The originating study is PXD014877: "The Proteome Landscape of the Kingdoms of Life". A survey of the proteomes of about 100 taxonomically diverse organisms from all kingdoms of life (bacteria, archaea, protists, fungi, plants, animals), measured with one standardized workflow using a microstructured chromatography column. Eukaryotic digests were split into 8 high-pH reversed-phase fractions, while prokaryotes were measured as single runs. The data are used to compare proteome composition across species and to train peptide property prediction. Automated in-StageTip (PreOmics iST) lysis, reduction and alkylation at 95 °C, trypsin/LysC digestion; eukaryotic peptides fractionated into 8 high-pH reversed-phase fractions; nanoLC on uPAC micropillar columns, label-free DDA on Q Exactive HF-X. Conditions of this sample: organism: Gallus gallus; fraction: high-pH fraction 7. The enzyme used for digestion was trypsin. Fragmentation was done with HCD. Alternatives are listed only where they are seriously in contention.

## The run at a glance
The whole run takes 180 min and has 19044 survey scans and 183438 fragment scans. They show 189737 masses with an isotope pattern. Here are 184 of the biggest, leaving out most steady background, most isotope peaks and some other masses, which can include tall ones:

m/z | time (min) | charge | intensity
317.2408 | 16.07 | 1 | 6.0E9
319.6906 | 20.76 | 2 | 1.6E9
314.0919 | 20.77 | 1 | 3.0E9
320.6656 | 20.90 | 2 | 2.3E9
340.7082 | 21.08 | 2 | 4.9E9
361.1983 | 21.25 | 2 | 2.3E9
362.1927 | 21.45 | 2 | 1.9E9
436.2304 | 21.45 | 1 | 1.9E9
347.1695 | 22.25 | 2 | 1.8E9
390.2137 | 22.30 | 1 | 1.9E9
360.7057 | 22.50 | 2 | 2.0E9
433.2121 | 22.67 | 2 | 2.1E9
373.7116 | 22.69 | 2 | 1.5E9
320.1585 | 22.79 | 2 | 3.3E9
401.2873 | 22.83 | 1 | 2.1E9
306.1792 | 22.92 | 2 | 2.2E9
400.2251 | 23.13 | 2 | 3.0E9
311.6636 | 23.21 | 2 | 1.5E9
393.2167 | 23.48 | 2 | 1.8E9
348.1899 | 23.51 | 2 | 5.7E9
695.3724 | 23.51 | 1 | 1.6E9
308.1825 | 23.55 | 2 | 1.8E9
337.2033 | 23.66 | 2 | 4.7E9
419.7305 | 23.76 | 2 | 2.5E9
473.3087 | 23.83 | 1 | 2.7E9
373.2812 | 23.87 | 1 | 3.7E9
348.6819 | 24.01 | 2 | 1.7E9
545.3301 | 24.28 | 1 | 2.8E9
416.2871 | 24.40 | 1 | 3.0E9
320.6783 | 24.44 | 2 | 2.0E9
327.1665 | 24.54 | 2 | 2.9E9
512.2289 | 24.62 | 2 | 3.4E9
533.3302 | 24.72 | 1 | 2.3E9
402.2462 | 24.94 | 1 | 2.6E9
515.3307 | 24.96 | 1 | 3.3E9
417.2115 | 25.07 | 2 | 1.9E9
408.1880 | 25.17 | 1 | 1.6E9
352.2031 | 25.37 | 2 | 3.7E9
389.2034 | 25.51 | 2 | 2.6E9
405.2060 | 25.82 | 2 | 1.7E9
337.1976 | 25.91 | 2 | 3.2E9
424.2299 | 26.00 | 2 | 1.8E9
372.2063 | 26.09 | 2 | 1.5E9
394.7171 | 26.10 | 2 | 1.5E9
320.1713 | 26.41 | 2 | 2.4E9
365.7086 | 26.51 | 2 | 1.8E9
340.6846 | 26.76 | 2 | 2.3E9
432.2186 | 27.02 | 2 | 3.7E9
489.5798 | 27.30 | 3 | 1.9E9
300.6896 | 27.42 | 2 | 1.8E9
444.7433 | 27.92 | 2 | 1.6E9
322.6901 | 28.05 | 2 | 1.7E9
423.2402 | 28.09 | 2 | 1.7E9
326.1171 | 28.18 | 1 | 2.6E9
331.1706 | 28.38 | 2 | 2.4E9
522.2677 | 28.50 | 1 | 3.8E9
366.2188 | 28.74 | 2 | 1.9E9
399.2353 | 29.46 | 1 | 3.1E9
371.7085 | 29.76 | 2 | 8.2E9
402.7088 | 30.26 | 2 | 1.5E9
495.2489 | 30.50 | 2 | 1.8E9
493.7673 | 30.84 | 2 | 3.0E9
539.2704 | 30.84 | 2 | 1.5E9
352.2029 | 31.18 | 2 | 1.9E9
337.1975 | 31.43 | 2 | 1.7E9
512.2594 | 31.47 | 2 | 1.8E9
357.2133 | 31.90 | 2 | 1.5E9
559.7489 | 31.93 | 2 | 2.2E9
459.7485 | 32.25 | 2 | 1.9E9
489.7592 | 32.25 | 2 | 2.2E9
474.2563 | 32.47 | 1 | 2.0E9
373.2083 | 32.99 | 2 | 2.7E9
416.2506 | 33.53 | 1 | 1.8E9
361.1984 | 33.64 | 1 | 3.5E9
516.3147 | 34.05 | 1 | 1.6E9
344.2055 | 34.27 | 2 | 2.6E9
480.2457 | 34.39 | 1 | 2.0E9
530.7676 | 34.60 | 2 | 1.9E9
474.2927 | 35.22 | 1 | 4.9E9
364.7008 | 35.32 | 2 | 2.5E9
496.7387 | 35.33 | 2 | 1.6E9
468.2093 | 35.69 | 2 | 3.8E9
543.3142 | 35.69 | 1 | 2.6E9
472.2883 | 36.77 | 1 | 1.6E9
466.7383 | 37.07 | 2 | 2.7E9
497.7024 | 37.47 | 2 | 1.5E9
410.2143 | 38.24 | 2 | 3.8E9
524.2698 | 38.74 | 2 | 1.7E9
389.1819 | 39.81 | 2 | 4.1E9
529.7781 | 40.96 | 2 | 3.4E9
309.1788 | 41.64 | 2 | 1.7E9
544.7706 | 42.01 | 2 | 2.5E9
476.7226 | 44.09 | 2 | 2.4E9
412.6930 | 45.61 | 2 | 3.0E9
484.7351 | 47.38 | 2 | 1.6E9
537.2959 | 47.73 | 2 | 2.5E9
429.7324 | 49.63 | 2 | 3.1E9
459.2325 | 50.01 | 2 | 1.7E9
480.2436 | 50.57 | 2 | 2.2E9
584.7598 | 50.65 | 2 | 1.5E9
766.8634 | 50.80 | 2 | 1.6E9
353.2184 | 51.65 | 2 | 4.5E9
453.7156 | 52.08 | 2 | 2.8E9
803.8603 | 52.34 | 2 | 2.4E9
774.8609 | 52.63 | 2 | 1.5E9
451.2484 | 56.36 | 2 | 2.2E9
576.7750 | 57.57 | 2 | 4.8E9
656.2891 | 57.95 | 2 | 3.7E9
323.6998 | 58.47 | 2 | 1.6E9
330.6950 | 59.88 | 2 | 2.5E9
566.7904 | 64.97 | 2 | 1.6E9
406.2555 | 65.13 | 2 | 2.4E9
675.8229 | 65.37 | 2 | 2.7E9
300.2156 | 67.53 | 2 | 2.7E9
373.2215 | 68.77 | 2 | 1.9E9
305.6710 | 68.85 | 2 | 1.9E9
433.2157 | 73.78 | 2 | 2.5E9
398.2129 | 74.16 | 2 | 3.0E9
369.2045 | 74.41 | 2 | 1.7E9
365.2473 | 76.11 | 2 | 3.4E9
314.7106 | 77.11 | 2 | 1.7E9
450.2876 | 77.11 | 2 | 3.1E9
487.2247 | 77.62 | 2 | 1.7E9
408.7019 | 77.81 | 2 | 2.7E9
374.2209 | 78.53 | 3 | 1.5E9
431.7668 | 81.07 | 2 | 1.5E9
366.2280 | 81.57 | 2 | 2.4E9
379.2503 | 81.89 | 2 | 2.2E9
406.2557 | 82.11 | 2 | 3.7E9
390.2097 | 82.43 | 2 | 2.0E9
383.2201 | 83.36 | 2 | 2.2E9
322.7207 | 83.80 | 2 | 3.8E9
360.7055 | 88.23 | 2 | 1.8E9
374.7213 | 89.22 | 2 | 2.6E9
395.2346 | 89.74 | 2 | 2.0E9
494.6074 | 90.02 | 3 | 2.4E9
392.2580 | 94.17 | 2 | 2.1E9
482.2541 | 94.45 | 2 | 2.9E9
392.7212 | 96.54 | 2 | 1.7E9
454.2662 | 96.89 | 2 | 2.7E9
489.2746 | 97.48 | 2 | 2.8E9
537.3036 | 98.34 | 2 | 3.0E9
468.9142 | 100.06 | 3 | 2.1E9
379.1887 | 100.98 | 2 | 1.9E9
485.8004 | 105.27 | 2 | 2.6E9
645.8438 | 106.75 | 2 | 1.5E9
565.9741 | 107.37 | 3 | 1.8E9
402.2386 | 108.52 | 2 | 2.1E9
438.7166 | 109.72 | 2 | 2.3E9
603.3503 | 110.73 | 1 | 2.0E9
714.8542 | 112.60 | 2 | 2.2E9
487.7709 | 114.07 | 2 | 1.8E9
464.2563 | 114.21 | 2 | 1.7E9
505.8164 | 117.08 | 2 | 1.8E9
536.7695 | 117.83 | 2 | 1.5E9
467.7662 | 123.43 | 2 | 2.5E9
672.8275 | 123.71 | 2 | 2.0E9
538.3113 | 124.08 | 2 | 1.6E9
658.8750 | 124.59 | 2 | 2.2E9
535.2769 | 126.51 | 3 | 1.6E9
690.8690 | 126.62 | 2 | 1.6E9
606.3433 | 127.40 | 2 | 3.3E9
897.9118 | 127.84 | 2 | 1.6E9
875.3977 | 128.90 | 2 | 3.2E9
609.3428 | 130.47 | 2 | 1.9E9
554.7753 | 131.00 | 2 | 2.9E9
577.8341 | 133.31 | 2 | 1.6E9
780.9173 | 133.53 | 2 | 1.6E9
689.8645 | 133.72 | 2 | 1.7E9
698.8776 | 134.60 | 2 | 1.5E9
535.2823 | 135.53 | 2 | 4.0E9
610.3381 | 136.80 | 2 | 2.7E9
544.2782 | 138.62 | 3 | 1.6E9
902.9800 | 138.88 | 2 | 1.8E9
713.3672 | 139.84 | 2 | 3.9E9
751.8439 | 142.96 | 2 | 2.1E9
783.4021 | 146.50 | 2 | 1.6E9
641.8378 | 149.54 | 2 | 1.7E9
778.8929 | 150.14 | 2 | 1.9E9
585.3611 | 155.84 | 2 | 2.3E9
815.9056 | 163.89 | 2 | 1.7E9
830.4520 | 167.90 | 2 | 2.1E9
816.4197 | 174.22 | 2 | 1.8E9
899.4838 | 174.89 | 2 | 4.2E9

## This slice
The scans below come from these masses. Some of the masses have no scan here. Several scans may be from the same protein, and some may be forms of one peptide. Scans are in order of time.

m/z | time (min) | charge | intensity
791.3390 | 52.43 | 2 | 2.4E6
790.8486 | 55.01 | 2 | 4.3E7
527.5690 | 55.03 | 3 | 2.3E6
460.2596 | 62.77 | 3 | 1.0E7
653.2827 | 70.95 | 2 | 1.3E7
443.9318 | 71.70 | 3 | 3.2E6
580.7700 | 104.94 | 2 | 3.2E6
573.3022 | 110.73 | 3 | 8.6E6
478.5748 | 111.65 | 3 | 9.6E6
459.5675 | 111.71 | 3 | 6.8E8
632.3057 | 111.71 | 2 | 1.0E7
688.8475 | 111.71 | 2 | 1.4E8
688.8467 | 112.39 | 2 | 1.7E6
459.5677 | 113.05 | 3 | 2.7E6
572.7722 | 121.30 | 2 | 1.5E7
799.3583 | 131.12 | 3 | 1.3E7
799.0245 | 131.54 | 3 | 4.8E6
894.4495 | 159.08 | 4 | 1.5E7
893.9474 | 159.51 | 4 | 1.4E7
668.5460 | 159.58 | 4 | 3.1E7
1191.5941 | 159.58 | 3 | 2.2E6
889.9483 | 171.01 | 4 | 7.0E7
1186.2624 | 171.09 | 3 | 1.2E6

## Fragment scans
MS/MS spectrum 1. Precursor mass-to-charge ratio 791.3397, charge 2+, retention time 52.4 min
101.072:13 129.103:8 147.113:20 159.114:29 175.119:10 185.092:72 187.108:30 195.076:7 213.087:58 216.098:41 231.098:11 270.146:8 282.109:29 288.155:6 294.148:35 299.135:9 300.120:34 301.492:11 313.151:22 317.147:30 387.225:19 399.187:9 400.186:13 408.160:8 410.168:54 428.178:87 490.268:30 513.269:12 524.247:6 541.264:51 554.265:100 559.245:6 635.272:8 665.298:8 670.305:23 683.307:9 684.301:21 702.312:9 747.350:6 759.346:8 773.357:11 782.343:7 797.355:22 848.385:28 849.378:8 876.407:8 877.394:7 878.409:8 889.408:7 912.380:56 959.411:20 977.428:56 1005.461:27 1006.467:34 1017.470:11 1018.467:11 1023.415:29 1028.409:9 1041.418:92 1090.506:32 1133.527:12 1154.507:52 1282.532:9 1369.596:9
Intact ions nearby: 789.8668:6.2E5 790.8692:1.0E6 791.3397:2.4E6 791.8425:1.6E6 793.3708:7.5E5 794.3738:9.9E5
Matched peaks: y4 = 554.27; y8 = 1041.42; b4 = 428.18; a2 = 185.09; b2 = 213.09; y7 = 912.38; y8-CH4SO = 977.43; b4-H2O = 410.17; y9 = 1154.51; b5 = 541.26; internal SQ = 216.10; y2 = 294.15; b3 = 300.12; y9-CH4SO = 1090.51; y4-CH4SO = 490.27; b3-H2O = 282.11; y8-H2O = 1023.42; y7-CH4SO = 848.39; b6 = 670.31; y6 = 797.36; internal PSQ = 313.15; y1 = 147.11; a4 = 400.19; imm Q = 101.07; a5 = 513.27; b9 = 1028.41; y5 = 683.31; y11 = 1369.60; y1-H2O = 129.10; y5-H2O = 665.30; internal PYM[+15.9949] = 408.16; parent-CH4SO++ = 759.35; b2-H2O = 195.08; parent-H2O++ = 782.34
Shortlist:
#1 DPSQIEN[+0.9840]NEPYM[+15.9949]K [95%]

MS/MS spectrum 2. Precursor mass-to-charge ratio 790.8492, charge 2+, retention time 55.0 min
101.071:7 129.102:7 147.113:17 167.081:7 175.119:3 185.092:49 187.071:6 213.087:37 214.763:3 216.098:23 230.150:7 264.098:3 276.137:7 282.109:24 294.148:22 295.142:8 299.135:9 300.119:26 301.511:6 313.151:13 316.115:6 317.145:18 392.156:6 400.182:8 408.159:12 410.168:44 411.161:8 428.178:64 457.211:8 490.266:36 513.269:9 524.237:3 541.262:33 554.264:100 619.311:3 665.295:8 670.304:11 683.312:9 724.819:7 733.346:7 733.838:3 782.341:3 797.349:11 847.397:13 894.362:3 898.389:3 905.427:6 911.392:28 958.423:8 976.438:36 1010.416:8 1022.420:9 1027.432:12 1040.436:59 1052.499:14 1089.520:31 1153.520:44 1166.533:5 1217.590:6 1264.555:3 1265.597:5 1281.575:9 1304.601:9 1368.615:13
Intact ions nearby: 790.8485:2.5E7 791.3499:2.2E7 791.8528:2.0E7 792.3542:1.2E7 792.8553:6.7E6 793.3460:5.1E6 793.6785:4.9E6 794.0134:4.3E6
Relative to scan 1, the neutral mass is about 0.98 Da lighter. The peaks in common include scan 1's b4, b5, b6, y1, y2, y4, y5 and y6. Moved by the same mass: scan 1's b9 to 1027.43, y7 to 911.39, y8 to 1040.44, y9 to 1153.52, y11 to 1368.62.
Matched peaks: y4 = 554.26; b4 = 428.18; y8 = 1040.44; a2 = 185.09; y9 = 1153.52; b4-H2O = 410.17; b2 = 213.09; y8-CH4SO = 976.44; y4-CH4SO = 490.27; b5 = 541.26; y9-CH4SO = 1089.52; y7 = 911.39; b3 = 300.12; b3-H2O = 282.11; internal SQ = 216.10; y2 = 294.15; y1 = 147.11; internal PSQ = 313.15; y7-CH4SO = 847.40; y11 = 1368.62; internal PYM[+15.9949] = 408.16; b9 = 1027.43; y6 = 797.35; b6 = 670.30; y8-H2O = 1022.42; a5 = 513.27; y5 = 683.31; y10 = 1281.58; b9-NH3 = 1010.42; y5-H2O = 665.30; internal PSQ-H2O = 295.14; y3 = 457.21; a4 = 400.18; y12-NH3++ = 724.82; imm Q = 101.07; y1-H2O = 129.10; y2-CH4SO = 230.15; y2-H2O = 276.14; y7-NH3 = 894.36; y10-NH3 = 1264.56; b5-NH3 = 524.24; parent-NH3++ = 782.34; b8 = 898.39; y5-CH4SO = 619.31
Shortlist:
#1 DPSQIENNEPYM[+15.9949]K [99%]

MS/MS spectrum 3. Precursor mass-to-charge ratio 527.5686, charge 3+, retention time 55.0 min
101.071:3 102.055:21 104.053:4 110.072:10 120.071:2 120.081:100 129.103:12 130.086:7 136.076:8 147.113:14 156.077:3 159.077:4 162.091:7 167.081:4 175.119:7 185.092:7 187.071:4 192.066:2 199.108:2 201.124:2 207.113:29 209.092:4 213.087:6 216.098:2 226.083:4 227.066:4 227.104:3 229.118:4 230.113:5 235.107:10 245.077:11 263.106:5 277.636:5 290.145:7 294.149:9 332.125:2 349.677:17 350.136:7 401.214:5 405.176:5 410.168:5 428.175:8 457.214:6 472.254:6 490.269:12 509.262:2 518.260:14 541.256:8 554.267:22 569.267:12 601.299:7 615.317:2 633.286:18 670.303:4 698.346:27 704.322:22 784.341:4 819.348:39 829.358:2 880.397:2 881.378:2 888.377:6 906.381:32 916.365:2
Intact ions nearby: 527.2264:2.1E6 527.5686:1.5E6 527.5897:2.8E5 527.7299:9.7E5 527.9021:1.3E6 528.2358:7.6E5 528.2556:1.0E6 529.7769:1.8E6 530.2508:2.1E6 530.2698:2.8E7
Same neutral mass as scan 2, in a different charge state and at about the same time. Recurring here: that scan's b2, b4, b5, b6, y1, y2, y3 and y4.
Matched peaks: y4 = 554.27; imm E = 102.06; y1 = 147.11; y1-H2O = 129.10; y4-CH4SO = 490.27; y2 = 294.15; imm Y = 136.08; b5 = 541.26; b4 = 428.18; a2 = 185.09; y1-NH3 = 130.09; b2 = 213.09; y3 = 457.21; b4-H2O = 410.17; y4++ = 277.64; b6 = 670.30; b7 = 784.34; imm M = 104.05; imm Q = 101.07; b8-H2O = 880.40; b8-NH3 = 881.38
Shortlist:
#1 DPSQIENNEPYM[+15.9949]K [99%]

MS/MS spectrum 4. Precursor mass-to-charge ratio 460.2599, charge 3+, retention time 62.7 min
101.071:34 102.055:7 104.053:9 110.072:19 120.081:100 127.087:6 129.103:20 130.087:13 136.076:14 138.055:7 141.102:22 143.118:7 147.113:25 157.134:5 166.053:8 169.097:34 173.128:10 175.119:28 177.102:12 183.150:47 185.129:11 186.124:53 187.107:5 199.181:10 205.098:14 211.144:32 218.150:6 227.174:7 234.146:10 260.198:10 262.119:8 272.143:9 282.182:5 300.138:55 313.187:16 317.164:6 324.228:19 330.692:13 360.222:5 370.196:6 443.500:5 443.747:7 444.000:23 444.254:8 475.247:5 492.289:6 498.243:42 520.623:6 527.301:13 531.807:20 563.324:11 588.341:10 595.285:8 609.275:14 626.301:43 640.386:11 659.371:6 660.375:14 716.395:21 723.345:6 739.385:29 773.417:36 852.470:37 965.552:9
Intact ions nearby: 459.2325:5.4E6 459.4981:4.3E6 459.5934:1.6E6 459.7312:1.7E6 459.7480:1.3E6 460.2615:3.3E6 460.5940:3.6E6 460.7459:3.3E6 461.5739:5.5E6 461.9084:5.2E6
Matched peaks: b2-NH3 = 300.14; y5 = 626.30; y4 = 498.24; y7 = 852.47; imm Q = 101.07; y6 = 739.39; y1 = 175.12; y9++ = 531.81; imm H = 110.07; internal PIL = 324.23; y5-NH3 = 609.28; b4 = 527.30; b5 = 640.39; imm M = 104.05; y8 = 965.55; imm E = 102.06; y6++ = 370.20; b2 = 317.16
Shortlist:
#1 MK[+57.0215]PILLQGHER [65%]
#2 [+57.0215]-MKPILLQGHER [5%]
#3 something unlisted [30%]
Too few site-determining ions to place the modification firmly.

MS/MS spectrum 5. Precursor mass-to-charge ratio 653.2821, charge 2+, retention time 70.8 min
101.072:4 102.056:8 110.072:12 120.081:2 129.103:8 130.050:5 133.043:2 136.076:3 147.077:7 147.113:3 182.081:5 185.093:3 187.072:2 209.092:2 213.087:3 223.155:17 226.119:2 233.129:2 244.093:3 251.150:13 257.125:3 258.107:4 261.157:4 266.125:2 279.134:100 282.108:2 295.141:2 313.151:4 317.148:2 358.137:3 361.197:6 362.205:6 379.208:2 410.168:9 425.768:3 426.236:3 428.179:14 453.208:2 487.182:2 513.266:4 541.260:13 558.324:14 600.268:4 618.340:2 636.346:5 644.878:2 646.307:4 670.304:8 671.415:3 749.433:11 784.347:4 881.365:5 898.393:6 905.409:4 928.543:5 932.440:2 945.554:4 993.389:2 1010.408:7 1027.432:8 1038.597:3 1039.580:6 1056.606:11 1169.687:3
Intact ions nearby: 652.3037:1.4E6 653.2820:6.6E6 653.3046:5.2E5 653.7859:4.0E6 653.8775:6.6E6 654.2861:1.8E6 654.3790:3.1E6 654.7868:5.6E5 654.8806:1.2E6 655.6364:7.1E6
Against scan 2, this peptide measures about 275.13 Da lighter. Shared peaks include scan 2's b2, b4, b5, b6, b8 and b9. Shifted by that mass: that scan's y3 to 182.08 (y1 here), y4 to 279.13 (y2 here).
Matched peaks: y2 = 279.13; b4 = 428.18; b5 = 541.26; b4-H2O = 410.17; b9 = 1027.43; imm E = 102.06; b6 = 670.30; b9-NH3 = 1010.41; b8 = 898.39; b8-NH3 = 881.37; y1 = 182.08; imm Q = 101.07; internal PSQ = 313.15; b7 = 784.35; a5 = 513.27; b2 = 213.09; a2 = 185.09; internal PSQI = 426.24; imm Y = 136.08; internal EN = 244.09; internal ENN = 358.14; internal ENNE = 487.18; internal PSQ-H2O = 295.14; b3-H2O = 282.11
Shortlist:
#1 DPSQIENNEPY [99%]

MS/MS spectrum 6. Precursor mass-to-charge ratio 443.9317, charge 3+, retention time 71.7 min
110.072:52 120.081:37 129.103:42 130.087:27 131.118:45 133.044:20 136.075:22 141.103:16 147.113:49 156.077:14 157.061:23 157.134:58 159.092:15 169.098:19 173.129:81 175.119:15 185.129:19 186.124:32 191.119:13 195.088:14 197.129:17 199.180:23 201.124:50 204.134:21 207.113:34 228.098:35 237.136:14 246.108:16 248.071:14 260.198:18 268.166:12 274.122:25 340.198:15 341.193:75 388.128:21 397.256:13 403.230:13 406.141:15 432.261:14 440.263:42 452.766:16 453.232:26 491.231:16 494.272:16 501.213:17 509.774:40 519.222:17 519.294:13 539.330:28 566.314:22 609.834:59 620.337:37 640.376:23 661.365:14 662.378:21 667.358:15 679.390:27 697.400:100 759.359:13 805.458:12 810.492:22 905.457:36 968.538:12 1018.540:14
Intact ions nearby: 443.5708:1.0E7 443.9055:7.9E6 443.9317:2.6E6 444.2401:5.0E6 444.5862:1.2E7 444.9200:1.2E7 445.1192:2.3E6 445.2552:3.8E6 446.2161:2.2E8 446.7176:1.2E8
Matched peaks: y6 = 620.34; y8++ = 452.77; y1 = 175.12; y4 = 432.26; b7-H2O++ = 397.26; y7++ = 403.23; y5 = 519.29; b9-NH3 = 968.54; y7 = 805.46
Shortlist:
#1 QLALVK[+57.0215]TSSAVR [40%]
#2 something unlisted [60%]

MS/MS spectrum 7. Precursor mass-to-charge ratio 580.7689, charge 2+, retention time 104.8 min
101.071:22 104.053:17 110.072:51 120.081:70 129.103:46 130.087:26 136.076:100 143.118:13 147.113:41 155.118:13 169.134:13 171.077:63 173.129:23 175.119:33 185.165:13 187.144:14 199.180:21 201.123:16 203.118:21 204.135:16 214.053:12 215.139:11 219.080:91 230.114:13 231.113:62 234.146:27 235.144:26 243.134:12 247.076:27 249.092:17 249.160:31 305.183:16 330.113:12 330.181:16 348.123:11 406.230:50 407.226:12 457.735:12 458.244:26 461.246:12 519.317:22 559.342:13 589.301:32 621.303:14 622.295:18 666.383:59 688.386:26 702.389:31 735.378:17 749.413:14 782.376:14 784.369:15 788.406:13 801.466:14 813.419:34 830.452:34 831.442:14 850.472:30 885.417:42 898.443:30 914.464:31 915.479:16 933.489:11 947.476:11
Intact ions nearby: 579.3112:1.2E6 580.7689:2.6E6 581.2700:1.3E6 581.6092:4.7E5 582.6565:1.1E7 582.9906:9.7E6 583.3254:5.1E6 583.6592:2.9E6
Matched peaks: a2 = 219.08; imm F = 120.08; y6 = 666.38; y4 = 406.23; y1-H2O = 129.10; y1 = 147.11; y7 = 813.42; y8 = 914.46; y8-CH4SO = 850.47; b2 = 247.08; y2 = 234.15; y1-NH3 = 130.09; y5 = 519.32; imm M = 104.05; y3 = 305.18; b3-H2O = 330.11; y8++ = 457.74; b3 = 348.12
Shortlist:
#1 DMTM[+15.9949]FITASK [99%]

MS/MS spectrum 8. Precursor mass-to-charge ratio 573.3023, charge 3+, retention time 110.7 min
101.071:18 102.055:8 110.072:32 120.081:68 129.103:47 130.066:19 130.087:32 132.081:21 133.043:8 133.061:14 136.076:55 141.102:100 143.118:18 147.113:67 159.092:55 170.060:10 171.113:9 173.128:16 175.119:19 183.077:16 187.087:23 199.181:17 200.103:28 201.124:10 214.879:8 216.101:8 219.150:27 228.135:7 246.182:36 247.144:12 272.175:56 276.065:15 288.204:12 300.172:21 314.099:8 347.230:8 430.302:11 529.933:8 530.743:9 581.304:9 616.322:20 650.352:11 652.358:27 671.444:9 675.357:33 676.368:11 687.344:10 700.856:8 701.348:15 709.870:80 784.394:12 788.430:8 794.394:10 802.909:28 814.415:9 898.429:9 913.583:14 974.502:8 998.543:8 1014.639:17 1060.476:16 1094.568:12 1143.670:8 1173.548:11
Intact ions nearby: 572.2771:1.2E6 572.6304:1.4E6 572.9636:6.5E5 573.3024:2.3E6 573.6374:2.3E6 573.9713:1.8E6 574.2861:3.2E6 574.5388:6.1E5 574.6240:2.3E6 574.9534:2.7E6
Matched peaks: y12++ = 709.87; y1 = 147.11; a2 = 272.18; imm W = 159.09; y1-H2O = 129.10; y2 = 246.18; y1-NH3 = 130.09; y13++ = 802.91; y11++ = 652.36; b2 = 300.17; imm Q = 101.07; y9 = 1014.64; y8 = 913.58; y4 = 430.30; y13-NH3++ = 794.39; y6 = 671.44; imm E = 102.06; imm C(cam) = 133.04; y10 = 1143.67
Shortlist:
#1 LWDC[+57.0215]ETGK[+57.0215]QLALVK [75%]
#2 something unlisted [25%]

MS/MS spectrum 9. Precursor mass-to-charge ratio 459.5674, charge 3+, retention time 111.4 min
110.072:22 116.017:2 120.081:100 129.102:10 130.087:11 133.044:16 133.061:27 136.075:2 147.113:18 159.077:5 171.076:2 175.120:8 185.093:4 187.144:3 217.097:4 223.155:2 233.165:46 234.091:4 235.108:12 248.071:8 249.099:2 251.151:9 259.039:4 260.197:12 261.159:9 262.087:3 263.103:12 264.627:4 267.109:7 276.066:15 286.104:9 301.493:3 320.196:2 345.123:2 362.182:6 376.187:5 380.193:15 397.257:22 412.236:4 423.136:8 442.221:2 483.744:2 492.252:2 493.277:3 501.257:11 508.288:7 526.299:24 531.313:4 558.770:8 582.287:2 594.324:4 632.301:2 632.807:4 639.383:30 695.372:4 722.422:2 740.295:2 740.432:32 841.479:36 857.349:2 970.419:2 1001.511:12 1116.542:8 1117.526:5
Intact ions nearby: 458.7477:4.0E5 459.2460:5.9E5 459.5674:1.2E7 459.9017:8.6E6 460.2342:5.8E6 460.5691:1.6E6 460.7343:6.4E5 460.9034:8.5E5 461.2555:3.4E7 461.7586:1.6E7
Matched peaks: imm F = 120.08; a2 = 233.17; y7 = 841.48; y6 = 740.43; y5 = 639.38; y4 = 526.30; y3 = 397.26; imm H = 110.07; y1 = 147.11; imm C(cam) = 133.04; internal DC[+57.0215] = 276.07; internal LEH = 380.19; internal FD-CO = 235.11; internal FD = 263.10; y2 = 260.20; y8 = 1001.51; y8++ = 501.26; y1-NH3 = 130.09; y1-H2O = 129.10; b2 = 261.16; internal HL = 251.15; y9++ = 558.77; internal FDC[+57.0215] = 423.14; internal DC[+57.0215]-CO = 248.07; y9 = 1116.54; y4-H2O = 508.29; internal EH = 267.11; internal LEH-H2O = 362.18; b3 = 376.19; y7-H2O++ = 412.24; internal C[+57.0215]T-CO = 234.09; internal LEHL = 493.28; internal C[+57.0215]T = 262.09; y10++ = 632.30; y5++ = 320.20; y6-H2O = 722.42; internal EH-H2O = 249.10; y8-H2O++ = 492.25; internal HL-CO = 223.16
Shortlist:
#1 LFDC[+57.0215]TTLEHLK [99%]

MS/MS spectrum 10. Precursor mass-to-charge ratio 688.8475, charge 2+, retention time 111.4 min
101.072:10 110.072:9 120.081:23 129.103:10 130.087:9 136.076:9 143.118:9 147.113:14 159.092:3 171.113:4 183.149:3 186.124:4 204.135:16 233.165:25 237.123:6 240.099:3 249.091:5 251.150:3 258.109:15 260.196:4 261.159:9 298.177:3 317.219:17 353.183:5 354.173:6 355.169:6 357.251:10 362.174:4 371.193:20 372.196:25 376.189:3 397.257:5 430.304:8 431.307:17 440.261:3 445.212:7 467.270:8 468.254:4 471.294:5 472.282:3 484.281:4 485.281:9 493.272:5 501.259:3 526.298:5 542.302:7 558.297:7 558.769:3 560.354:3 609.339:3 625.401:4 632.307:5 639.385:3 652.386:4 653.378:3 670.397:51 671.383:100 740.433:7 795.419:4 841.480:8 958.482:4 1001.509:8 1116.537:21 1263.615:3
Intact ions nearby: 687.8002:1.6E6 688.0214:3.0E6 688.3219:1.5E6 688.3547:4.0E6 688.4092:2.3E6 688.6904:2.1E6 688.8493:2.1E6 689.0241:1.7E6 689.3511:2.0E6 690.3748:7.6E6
Same neutral mass as scan 9, at another charge and at about the same time. Recurring here: scan 9's y5, y6, y7, y8, y8++, y9, y9++ and y10++.
Matched peaks: a2 = 233.17; imm F = 120.08; y9 = 1116.54; y1 = 147.11; y1-H2O = 129.10; imm H = 110.07; b2 = 261.16; y1-NH3 = 130.09; y7 = 841.48; y8 = 1001.51; y6 = 740.43; y3 = 397.26; y4 = 526.30; y10++ = 632.31; y2 = 260.20; b3 = 376.19; y8++ = 501.26; y5 = 639.39; y10 = 1263.62; y9++ = 558.77
Shortlist:
#1 LFDC[+57.0215]TTLEHLK [99%]

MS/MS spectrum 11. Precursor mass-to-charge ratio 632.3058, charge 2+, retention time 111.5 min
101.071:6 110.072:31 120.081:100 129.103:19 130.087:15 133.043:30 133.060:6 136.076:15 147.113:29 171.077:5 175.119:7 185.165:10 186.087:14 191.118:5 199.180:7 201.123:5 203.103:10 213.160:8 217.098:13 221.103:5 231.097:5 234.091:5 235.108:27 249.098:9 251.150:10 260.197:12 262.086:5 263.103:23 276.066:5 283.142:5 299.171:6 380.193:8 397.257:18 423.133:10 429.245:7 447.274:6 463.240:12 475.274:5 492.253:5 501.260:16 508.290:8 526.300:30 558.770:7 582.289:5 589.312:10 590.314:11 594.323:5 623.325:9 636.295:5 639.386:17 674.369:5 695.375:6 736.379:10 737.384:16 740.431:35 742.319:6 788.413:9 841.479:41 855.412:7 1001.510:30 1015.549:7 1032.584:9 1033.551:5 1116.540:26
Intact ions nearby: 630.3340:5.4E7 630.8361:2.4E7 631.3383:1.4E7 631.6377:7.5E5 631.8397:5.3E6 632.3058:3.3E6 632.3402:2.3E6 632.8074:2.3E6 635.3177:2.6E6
Against scan 9, the neutral mass is about 113.08 Da lighter. The two peak together, so the shorter may have broken off the longer in the ion source. Shared peaks include scan 9's y4, y5, y6, y7, y8, y8++, y9 and y9++. Shifted by that mass: that scan's b3 to 263.10 (b2 here).
Matched peaks: imm F = 120.08; y7 = 841.48; y6 = 740.43; imm H = 110.07; y4 = 526.30; imm C(cam) = 133.04; y8 = 1001.51; y1 = 147.11; a2 = 235.11; y9 = 1116.54; b2 = 263.10; y1-H2O = 129.10; y3 = 397.26; y5 = 639.39; y8++ = 501.26; y1-NH3 = 130.09; y2 = 260.20; internal HL = 251.15; b3 = 423.13; internal TT = 203.10; internal LEH = 380.19; y4-H2O = 508.29; y9++ = 558.77; internal C[+57.0215]T = 262.09; internal DC[+57.0215] = 276.07; y8-H2O++ = 492.25; internal C[+57.0215]T-CO = 234.09
Shortlist:
#1 FDC[+57.0215]TTLEHLK [99%]

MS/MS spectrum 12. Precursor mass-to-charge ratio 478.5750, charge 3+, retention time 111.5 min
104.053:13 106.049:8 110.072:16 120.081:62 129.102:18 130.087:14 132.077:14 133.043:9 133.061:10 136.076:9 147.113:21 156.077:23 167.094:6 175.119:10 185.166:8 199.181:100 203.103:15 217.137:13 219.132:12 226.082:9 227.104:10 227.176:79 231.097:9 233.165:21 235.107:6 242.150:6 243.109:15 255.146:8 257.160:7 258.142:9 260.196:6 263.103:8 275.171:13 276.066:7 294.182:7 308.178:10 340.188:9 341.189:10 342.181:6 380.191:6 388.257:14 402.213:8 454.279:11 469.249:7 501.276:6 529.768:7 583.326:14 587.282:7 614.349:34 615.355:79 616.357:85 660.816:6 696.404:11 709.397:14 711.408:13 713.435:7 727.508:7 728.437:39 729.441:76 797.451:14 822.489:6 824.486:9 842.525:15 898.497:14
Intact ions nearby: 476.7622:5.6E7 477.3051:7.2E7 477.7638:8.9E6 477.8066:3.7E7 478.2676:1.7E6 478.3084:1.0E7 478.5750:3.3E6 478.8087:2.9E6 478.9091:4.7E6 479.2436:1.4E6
Relative to scan 10, this peptide measures about 57.02 Da heavier. The peaks in common include scan 10's y1 and y2. Moved by the same mass, divided by the ion's charge: that scan's y3 to 454.28, y5 to 696.40, y6 to 797.45, y7 to 898.50, y8++ to 529.77.
Matched peaks: imm F = 120.08; y1 = 147.11; a2 = 233.17; y1-H2O = 129.10; imm H = 110.07; y6 = 797.45; y7 = 898.50; y1-NH3 = 130.09; y3-NH3++ = 219.13; y3 = 454.28; y5 = 696.40; imm C(cam) = 133.04; y8++ = 529.77; y9++ = 587.28; y10++ = 660.82; y2 = 260.20
Shortlist:
#1 LFDC[+57.0215]TTLEH[+57.0215]LK [75%]
#2 something unlisted [25%]

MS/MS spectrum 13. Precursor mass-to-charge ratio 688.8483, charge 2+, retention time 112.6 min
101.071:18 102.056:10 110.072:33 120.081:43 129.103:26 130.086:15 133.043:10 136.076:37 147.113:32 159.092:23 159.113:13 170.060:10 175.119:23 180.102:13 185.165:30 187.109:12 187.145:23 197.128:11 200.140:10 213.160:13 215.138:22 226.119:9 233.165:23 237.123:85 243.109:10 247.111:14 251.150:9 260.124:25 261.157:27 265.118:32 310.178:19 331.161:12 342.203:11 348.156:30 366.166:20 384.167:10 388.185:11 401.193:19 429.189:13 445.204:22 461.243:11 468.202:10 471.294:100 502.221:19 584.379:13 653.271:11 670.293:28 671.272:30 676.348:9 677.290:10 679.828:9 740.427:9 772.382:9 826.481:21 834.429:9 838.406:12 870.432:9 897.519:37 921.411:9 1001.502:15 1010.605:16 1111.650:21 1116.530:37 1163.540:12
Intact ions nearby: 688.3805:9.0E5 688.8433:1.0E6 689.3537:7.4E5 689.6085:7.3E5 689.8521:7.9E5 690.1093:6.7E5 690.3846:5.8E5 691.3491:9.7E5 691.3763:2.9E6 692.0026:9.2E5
Same precursor as scan 10. Shared peaks include that scan's b2, y1, y6, y8 and y9.
Matched peaks: imm F = 120.08; y9 = 1116.53; imm H = 110.07; y1 = 147.11; b2 = 261.16; y1-H2O = 129.10; a2 = 233.17; y8 = 1001.50; y1-NH3 = 130.09; imm E = 102.06; imm C(cam) = 133.04; y6 = 740.43
Shortlist:
#1 LFDC[+57.0215]TTLEHLK [90%]

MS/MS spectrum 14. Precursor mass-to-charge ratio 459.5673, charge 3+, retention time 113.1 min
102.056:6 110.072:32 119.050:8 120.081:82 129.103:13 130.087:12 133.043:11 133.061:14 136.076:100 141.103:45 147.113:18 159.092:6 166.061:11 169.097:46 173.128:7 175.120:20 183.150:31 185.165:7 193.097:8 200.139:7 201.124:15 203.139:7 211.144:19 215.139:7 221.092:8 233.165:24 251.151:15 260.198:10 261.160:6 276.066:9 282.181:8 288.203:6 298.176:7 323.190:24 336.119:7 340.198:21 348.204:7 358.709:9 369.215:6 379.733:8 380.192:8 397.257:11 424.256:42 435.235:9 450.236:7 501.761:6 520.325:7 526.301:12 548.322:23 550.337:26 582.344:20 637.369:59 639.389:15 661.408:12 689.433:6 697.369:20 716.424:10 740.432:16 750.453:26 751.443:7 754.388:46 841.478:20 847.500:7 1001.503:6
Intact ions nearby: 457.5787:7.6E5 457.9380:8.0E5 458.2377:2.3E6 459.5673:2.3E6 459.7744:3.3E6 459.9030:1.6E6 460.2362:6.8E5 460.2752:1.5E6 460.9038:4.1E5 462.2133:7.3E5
Same precursor as scan 9, but 2 min later. Recurring here: scan 9's y1, y2, y3, y4, y5, y6, y7 and y8.
Matched peaks: imm F = 120.08; imm H = 110.07; a2 = 233.17; y7 = 841.48; y1 = 147.11; y6 = 740.43; y5 = 639.39; y1-H2O = 129.10; y1-NH3 = 130.09; y4 = 526.30; imm C(cam) = 133.04; y3 = 397.26; y2 = 260.20; internal LEH = 380.19; imm E = 102.06; y8 = 1001.50; b2 = 261.16
Shortlist:
#1 LFDC[+57.0215]TTLEHLK [99%]

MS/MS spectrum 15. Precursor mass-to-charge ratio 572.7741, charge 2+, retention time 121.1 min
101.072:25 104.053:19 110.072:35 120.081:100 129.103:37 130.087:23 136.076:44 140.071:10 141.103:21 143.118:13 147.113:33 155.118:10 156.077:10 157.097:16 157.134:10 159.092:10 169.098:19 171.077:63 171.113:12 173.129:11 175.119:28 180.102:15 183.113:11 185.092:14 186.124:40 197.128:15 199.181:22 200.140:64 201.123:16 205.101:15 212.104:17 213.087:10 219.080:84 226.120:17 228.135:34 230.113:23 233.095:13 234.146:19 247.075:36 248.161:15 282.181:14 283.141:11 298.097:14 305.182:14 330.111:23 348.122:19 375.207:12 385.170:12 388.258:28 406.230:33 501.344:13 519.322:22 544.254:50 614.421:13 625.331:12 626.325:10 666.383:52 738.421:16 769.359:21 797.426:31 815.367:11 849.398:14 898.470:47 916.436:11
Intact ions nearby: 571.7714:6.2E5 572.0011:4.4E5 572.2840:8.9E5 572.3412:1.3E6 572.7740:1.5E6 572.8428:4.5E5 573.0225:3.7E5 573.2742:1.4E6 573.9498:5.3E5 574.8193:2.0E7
Relative to scan 7, the neutral mass is about 15.99 Da lighter. Recurring here: scan 7's b2, b3, y1, y2, y3, y4 and y6. Shifted by that mass: scan 7's y7 to 797.43, y8 to 898.47.
Matched peaks: imm F = 120.08; a2 = 219.08; y6 = 666.38; y8 = 898.47; y1-H2O = 129.10; b2 = 247.08; y1 = 147.11; y4 = 406.23; y7 = 797.43; y1-NH3 = 130.09; b3-H2O = 330.11; b3 = 348.12; imm M = 104.05; y2 = 234.15; y3 = 305.18
Shortlist:
#1 DMTMFITASK [99%]

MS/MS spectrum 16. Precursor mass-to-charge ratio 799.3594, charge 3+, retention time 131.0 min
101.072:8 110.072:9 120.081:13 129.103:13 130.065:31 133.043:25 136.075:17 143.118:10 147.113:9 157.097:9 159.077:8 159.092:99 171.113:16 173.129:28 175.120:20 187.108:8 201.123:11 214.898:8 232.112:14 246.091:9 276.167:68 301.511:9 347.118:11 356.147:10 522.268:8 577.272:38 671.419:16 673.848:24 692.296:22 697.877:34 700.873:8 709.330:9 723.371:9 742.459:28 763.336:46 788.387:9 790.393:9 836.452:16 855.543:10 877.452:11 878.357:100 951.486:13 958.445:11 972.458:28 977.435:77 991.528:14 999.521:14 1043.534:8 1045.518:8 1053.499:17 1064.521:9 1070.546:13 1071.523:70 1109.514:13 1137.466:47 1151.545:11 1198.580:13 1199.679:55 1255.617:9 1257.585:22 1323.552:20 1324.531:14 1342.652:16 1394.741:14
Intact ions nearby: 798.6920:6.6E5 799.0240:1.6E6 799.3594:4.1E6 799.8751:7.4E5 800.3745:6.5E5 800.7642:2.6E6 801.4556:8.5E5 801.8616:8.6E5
Matched peaks: y7 = 878.36; imm W = 159.09; y8 = 977.44; b11 = 1071.52; y2 = 276.17; y9 = 1137.47; y6 = 763.34; y4 = 577.27; b10 = 972.46; imm C(cam) = 133.04; y5 = 692.30; b12 = 1257.59; y1 = 175.12; y10 = 1323.55; b11-H2O = 1053.50; imm Y = 136.08; b2 = 171.11; internal WC[+57.0215] = 347.12; a2 = 143.12; b13++ = 709.33; imm H = 110.07; internal GT = 159.08; a11 = 1043.53
Shortlist:
#1 LGTYNGHTGAVWC[+57.0215]VDADWDTR with an M+2 precursor [99%]

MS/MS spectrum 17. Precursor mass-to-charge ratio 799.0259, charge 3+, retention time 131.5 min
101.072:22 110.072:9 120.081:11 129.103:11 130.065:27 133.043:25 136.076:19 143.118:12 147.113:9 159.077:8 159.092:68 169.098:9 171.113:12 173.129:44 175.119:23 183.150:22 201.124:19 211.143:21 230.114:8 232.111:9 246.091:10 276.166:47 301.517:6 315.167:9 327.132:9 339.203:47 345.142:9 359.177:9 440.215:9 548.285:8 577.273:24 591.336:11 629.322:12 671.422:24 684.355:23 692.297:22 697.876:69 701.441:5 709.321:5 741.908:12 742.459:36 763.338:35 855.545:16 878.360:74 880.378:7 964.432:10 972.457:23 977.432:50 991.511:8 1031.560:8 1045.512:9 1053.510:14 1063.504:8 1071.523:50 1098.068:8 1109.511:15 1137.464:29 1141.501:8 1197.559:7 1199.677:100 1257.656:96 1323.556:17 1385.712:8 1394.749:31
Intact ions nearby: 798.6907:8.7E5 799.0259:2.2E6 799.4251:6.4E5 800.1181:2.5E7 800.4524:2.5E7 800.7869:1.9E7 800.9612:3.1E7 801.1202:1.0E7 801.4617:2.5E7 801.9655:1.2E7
Matched peaks: y7 = 878.36; imm W = 159.09; b11 = 1071.52; y8 = 977.43; y2 = 276.17; y6 = 763.34; y9 = 1137.46; imm C(cam) = 133.04; y4 = 577.27; b10 = 972.46; y1 = 175.12; y5 = 692.30; imm Y = 136.08; b11-H2O = 1053.51; b2 = 171.11; a2 = 143.12; imm H = 110.07; internal TGA = 230.11; b13++ = 709.32
Shortlist:
#1 LGTYNGHTGAVWC[+57.0215]VDADWDTR with an M+1 precursor [99%]

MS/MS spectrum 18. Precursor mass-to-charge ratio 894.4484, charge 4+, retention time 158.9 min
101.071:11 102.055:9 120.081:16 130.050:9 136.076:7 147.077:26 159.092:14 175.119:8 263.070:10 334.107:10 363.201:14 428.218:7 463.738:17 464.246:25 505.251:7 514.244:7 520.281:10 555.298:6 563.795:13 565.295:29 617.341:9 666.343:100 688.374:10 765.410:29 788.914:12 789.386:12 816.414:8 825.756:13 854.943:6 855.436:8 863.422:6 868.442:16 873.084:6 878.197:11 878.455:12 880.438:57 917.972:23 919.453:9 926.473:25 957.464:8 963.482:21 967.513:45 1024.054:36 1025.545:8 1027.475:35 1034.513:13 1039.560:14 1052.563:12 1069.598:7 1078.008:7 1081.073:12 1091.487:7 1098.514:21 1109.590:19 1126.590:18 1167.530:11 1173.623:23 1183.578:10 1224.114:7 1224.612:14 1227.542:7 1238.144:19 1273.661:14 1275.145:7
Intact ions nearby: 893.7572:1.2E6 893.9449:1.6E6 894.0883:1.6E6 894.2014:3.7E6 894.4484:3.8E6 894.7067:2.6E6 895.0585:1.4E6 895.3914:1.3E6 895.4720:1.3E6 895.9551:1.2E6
Matched peaks: y6 = 666.34; y8 = 880.44; b18++ = 967.51; b19++ = 1024.05; y9 = 1027.48; y5 = 565.30; y7 = 765.41; y4 = 464.25; b9 = 926.47; b17++ = 917.97; b23++ = 1173.62; y9-CH4SO = 963.48; y10 = 1098.51; b22++ = 1109.59; b24++ = 1238.14; b11 = 1126.59; b9++ = 463.74; imm F = 120.08; b16++ = 868.44; b10 = 1039.56; y3 = 363.20; y23++ isotope = 1224.61; b25++ = 1273.66; b11++ = 563.80; b24+++ = 825.76; y10-CH4SO = 1034.51; b20++ = 1052.56; b21++ = 1081.07; imm Q = 101.07; b10++ = 520.28; internal AM[+15.9949]D = 334.11; internal M[+15.9949]D = 263.07; y18++ = 919.45; imm E = 102.06; b8 = 855.44; y1 = 175.12; y23+++ = 816.41; y11 = 1227.54; b8++ = 428.22; y9++ = 514.24; y23++ = 1224.11; y8-NH3 = 863.42
Shortlist:
#1 TERPVNSAALSPIFDHVVLGGGQEAM[+15.9949]DVTTTSTR with an M+2 precursor [99%]

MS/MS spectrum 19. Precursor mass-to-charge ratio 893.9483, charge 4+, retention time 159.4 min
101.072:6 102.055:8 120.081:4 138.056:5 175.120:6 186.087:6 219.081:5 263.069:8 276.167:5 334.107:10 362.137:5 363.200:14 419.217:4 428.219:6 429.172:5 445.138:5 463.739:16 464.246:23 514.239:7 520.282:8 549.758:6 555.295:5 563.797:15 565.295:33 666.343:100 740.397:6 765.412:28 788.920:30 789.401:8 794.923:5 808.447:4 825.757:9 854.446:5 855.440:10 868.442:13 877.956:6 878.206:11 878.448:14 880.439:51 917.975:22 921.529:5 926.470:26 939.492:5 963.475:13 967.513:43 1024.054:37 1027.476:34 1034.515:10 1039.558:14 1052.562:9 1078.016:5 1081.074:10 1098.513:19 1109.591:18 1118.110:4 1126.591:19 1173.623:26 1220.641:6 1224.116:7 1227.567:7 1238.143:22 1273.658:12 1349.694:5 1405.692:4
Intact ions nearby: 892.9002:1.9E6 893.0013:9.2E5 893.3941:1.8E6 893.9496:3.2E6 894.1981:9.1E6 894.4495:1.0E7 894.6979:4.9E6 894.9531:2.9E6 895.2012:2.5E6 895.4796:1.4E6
Matched peaks: y6 = 666.34; y8 = 880.44; b18++ = 967.51; b19++ = 1024.05; y9 = 1027.48; y5 = 565.30; y7 = 765.41; b9 = 926.47; b23++ = 1173.62; y4 = 464.25; b17++ = 917.98; b24++ = 1238.14; y10 = 1098.51; b11 = 1126.59; b22++ = 1109.59; b9++ = 463.74; b11++ = 563.80; b10 = 1039.56; y3 = 363.20; y9-CH4SO = 963.48; b16++ = 868.44; b25++ = 1273.66; y10-CH4SO = 1034.52; b8 = 855.44; b21++ = 1081.07; internal AM[+15.9949]D = 334.11; b24+++ = 825.76; b20++ = 1052.56; b10++ = 520.28; internal M[+15.9949]D = 263.07; imm E = 102.06; y23++ = 1224.12; y9++ = 514.24; y11 = 1227.57; y1 = 175.12; internal GQ = 186.09; imm Q = 101.07; b8++ = 428.22; y10++ = 549.76; internal AM[+15.9949] = 219.08; y2 = 276.17; internal M[+15.9949]DV = 362.14; b8-H2O++ = 419.22; imm F = 120.08
Shortlist:
#1 TERPVNSAALSPIFDHVVLGGGQEAM[+15.9949]DVTTTSTR [99%]

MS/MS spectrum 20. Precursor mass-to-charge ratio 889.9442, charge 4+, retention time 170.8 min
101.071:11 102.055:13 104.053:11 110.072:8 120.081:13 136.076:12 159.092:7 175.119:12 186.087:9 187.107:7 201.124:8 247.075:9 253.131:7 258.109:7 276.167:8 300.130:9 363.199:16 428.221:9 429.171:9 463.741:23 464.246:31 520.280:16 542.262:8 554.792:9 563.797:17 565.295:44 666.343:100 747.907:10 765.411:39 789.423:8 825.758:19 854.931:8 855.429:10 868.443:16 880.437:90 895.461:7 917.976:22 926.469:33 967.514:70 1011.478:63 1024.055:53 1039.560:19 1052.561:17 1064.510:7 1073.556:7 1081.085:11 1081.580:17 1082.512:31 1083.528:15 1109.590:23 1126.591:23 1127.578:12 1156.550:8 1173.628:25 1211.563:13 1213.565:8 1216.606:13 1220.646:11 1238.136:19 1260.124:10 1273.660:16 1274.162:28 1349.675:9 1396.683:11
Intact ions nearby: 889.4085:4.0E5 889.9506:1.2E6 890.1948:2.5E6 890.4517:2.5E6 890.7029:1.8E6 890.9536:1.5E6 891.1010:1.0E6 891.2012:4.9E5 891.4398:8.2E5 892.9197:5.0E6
Compared with scan 19, the neutral mass is about 16.02 Da lighter. Shared peaks include scan 19's y1, y2, y3, y4, y5, y6, y7 and y8. Moved by the same mass: that scan's y9 to 1011.48, y10 to 1082.51, y11 to 1211.56.
Matched peaks: y6 = 666.34; y8 = 880.44; b18++ = 967.51; y9 = 1011.48; b19++ = 1024.06; y5 = 565.30; y7 = 765.41; b9 = 926.47; y4 = 464.25; y10 = 1082.51; b25++ isotope = 1274.16; b23++ = 1173.63; b22++ = 1109.59; b9++ = 463.74; b11 = 1126.59; b17++ = 917.98; b10 = 1039.56; b24++ = 1238.14; b24+++ = 825.76; b21++ isotope = 1081.58; b20++ = 1052.56; b11++ = 563.80; b25++ = 1273.66; b10++ = 520.28; b16++ = 868.44; y3 = 363.20; imm E = 102.06; imm F = 120.08; y11 = 1211.56; y1 = 175.12; imm Q = 101.07; b21++ = 1081.09; imm M = 104.05; b27++ = 1396.68; b8 = 855.43; internal GQ = 186.09; b8++ = 428.22; internal MD = 247.08; internal GGGQ = 300.13; b11-H2O++ = 554.79; imm H = 110.07; y2 = 276.17; internal LS = 201.12; internal QE = 258.11; y10-H2O = 1064.51
Shortlist:
#1 TERPVNSAALSPIFDHVVLGGGQEAMDVTTTSTR [99%]

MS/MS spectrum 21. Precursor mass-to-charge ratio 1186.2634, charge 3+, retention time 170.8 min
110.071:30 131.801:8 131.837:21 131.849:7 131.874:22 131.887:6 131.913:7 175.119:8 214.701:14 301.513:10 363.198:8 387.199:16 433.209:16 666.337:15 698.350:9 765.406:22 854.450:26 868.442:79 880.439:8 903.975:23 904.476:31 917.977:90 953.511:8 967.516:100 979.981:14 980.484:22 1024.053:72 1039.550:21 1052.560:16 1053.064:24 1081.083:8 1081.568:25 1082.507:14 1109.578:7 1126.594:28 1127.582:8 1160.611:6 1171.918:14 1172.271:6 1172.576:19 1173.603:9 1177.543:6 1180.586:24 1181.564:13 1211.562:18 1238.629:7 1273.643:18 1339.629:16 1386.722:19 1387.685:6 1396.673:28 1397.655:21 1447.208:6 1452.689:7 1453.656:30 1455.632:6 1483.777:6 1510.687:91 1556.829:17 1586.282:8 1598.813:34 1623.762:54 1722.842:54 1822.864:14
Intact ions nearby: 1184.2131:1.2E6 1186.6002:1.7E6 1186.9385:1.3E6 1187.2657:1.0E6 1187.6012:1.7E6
The same neutral mass as scan 20, in a different charge state and at about the same time. The peaks in common include scan 20's b27++, y1, y3, y6, y7, y8, y10 and y11.
Matched peaks: b18++ = 967.52; y15 = 1510.69; b17++ = 917.98; b16++ = 868.44; b19++ = 1024.05; y16 = 1623.76; y17 = 1722.84; b15 = 1598.81; y14 = 1453.66; imm H = 110.07; b11 = 1126.59; b27++ = 1396.67; parent-NH3+++ = 1180.59; b20++ isotope = 1053.06; y7 = 765.41; y19++ isotope = 980.48; b10 = 1039.55; y11 = 1211.56; b25++ = 1273.64; b20++ = 1052.56; y12 = 1339.63; b3 = 387.20; y6 = 666.34; y19++ = 979.98; y10 = 1082.51; b23++ = 1173.60; b21++ = 1081.08; y3 = 363.20; y8 = 880.44; y1 = 175.12; b22++ = 1109.58; b27-H2O++ = 1387.69; b14 = 1483.78
Shortlist:
#1 TERPVNSAALSPIFDHVVLGGGQEAMDVTTTSTR [99%]

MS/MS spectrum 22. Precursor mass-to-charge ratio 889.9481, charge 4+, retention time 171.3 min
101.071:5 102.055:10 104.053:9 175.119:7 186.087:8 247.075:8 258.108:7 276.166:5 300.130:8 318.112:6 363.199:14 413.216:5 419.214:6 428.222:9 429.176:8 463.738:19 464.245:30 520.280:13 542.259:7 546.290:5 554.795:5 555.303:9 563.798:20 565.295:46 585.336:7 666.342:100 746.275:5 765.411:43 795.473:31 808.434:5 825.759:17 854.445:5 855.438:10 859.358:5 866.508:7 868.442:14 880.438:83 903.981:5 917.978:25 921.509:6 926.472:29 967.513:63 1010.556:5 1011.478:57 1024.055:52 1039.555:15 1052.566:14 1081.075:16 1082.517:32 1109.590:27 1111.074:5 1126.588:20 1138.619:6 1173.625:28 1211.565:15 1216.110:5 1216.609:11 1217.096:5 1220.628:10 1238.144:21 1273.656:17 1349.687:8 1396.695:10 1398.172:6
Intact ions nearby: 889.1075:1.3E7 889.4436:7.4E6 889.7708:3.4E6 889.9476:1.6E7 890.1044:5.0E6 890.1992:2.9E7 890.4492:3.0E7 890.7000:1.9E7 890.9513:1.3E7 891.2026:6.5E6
Same neutral mass as scan 21, in a different charge state and at about the same time. Shared peaks include scan 21's b27++, y1, y3, y6, y7, y8, y10 and y11.
Matched peaks: y6 = 666.34; y8 = 880.44; b18++ = 967.51; y9 = 1011.48; b19++ = 1024.06; y5 = 565.30; y7 = 765.41; y10 = 1082.52; y4 = 464.25; b9 = 926.47; b23++ = 1173.63; b22++ = 1109.59; b17++ = 917.98; b24++ = 1238.14; b11++ = 563.80; b11 = 1126.59; b9++ = 463.74; b25++ = 1273.66; b24+++ = 825.76; b21++ = 1081.08; b10 = 1039.56; y11 = 1211.57; b16++ = 868.44; y3 = 363.20; b20++ = 1052.57; b10++ = 520.28; y23++ isotope = 1216.61; b8 = 855.44; b27++ = 1396.70; imm E = 102.06; imm M = 104.05; b8++ = 428.22; internal GGGQ = 300.13; internal MD = 247.08; internal GQ = 186.09; internal QE = 258.11; y1 = 175.12; b8-H2O++ = 419.21; internal AMD = 318.11; imm Q = 101.07; y23++ = 1216.11; b11-H2O++ = 554.80; y2 = 276.17
Shortlist:
#1 TERPVNSAALSPIFDHVVLGGGQEAMDVTTTSTR [99%]

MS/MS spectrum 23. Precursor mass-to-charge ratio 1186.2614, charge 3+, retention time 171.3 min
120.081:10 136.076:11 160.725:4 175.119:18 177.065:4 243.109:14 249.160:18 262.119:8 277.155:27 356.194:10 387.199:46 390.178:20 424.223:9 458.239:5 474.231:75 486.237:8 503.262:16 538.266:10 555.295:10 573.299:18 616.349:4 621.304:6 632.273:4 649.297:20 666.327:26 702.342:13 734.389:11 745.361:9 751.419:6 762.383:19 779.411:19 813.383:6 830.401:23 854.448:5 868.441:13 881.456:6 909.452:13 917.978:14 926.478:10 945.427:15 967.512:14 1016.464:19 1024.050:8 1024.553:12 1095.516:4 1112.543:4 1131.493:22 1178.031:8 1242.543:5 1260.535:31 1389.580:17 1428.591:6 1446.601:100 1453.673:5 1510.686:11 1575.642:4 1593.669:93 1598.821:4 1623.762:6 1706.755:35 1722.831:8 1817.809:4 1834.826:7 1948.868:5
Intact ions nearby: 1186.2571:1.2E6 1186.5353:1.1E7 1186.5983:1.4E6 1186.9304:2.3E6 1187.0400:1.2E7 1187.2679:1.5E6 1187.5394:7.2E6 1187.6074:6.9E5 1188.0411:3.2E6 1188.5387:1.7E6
Same neutral mass as scan 22, at another charge and at about the same time. The peaks in common include that scan's b9, b16++, b17++, b18++, b19++ and y1.
Matched peaks: b3 = 387.20; y1 = 175.12; b18++ = 967.51; b17++ = 917.98; b9-NH3 = 909.45; b16++ = 868.44; b19++ isotope = 1024.55; y15 = 1510.69; b9 = 926.48; imm F = 120.08; b19++ = 1024.05; y17 = 1722.83; y16 = 1623.76; y14 = 1453.67; b15 = 1598.82
Shortlist:
#1 TERPVNSAALSPIFDHVVLGGGQEAMDVTTTSTR [90%]

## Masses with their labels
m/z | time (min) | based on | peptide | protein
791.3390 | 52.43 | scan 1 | DPSQIEN[+0.9840]NEPYM[+15.9949]K | EIF3I
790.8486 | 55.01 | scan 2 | DPSQIENNEPYM[+15.9949]K | EIF3I
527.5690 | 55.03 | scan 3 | DPSQIENNEPYM[+15.9949]K | EIF3I
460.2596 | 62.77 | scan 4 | MK[+57.0215]PILLQGHER (uncertain) | EIF3I, if the peptide is right
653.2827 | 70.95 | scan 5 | DPSQIENNEPY | EIF3I
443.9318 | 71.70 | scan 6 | QLALVK[+57.0215]TSSAVR (only a guess) | EIF3I, if the peptide is right
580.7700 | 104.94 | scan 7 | DMTM[+15.9949]FITASK | EIF3I
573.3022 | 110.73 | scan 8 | LWDC[+57.0215]ETGK[+57.0215]QLALVK (uncertain) | EIF3I, if the peptide is right
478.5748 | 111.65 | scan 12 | LFDC[+57.0215]TTLEH[+57.0215]LK (uncertain) | EIF3I, if the peptide is right
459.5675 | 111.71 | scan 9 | LFDC[+57.0215]TTLEHLK | EIF3I
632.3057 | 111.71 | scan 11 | FDC[+57.0215]TTLEHLK | EIF3I
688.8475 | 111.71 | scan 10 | LFDC[+57.0215]TTLEHLK | EIF3I
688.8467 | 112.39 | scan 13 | LFDC[+57.0215]TTLEHLK | EIF3I
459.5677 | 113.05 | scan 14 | LFDC[+57.0215]TTLEHLK | EIF3I
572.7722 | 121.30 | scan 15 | DMTMFITASK | EIF3I
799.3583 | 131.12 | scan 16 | LGTYNGHTGAVWC[+57.0215]VDADWDTR with an M+2 precursor | EIF3I
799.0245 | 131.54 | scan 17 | LGTYNGHTGAVWC[+57.0215]VDADWDTR with an M+1 precursor | EIF3I
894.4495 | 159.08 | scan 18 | TERPVNSAALSPIFDHVVLGGGQEAM[+15.9949]DVTTTSTR with an M+2 precursor | EIF3I
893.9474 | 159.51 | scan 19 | TERPVNSAALSPIFDHVVLGGGQEAM[+15.9949]DVTTTSTR | EIF3I
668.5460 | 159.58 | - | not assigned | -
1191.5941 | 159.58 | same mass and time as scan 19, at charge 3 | TERPVNSAALSPIFDHVVLGGGQEAM[+15.9949]DVTTTSTR | EIF3I
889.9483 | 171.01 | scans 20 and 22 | TERPVNSAALSPIFDHVVLGGGQEAMDVTTTSTR | EIF3I
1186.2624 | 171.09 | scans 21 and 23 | TERPVNSAALSPIFDHVVLGGGQEAMDVTTTSTR | EIF3I

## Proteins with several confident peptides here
- Scans 1, 2, 3, 5, 7, 9, 10, 11, 13, 14, 15, 16, 17, 18, 19, 20, 21, 22 and 23: 7 peptides of Eukaryotic translation initiation factor 3 subunit I (EIF3I, E1C6T8). These scans cover residues 45-65, 129-141, 199-208, 214-224 and 228-261 of its 325 residues. Scans 4, 6, 8 and 12 may belong here too.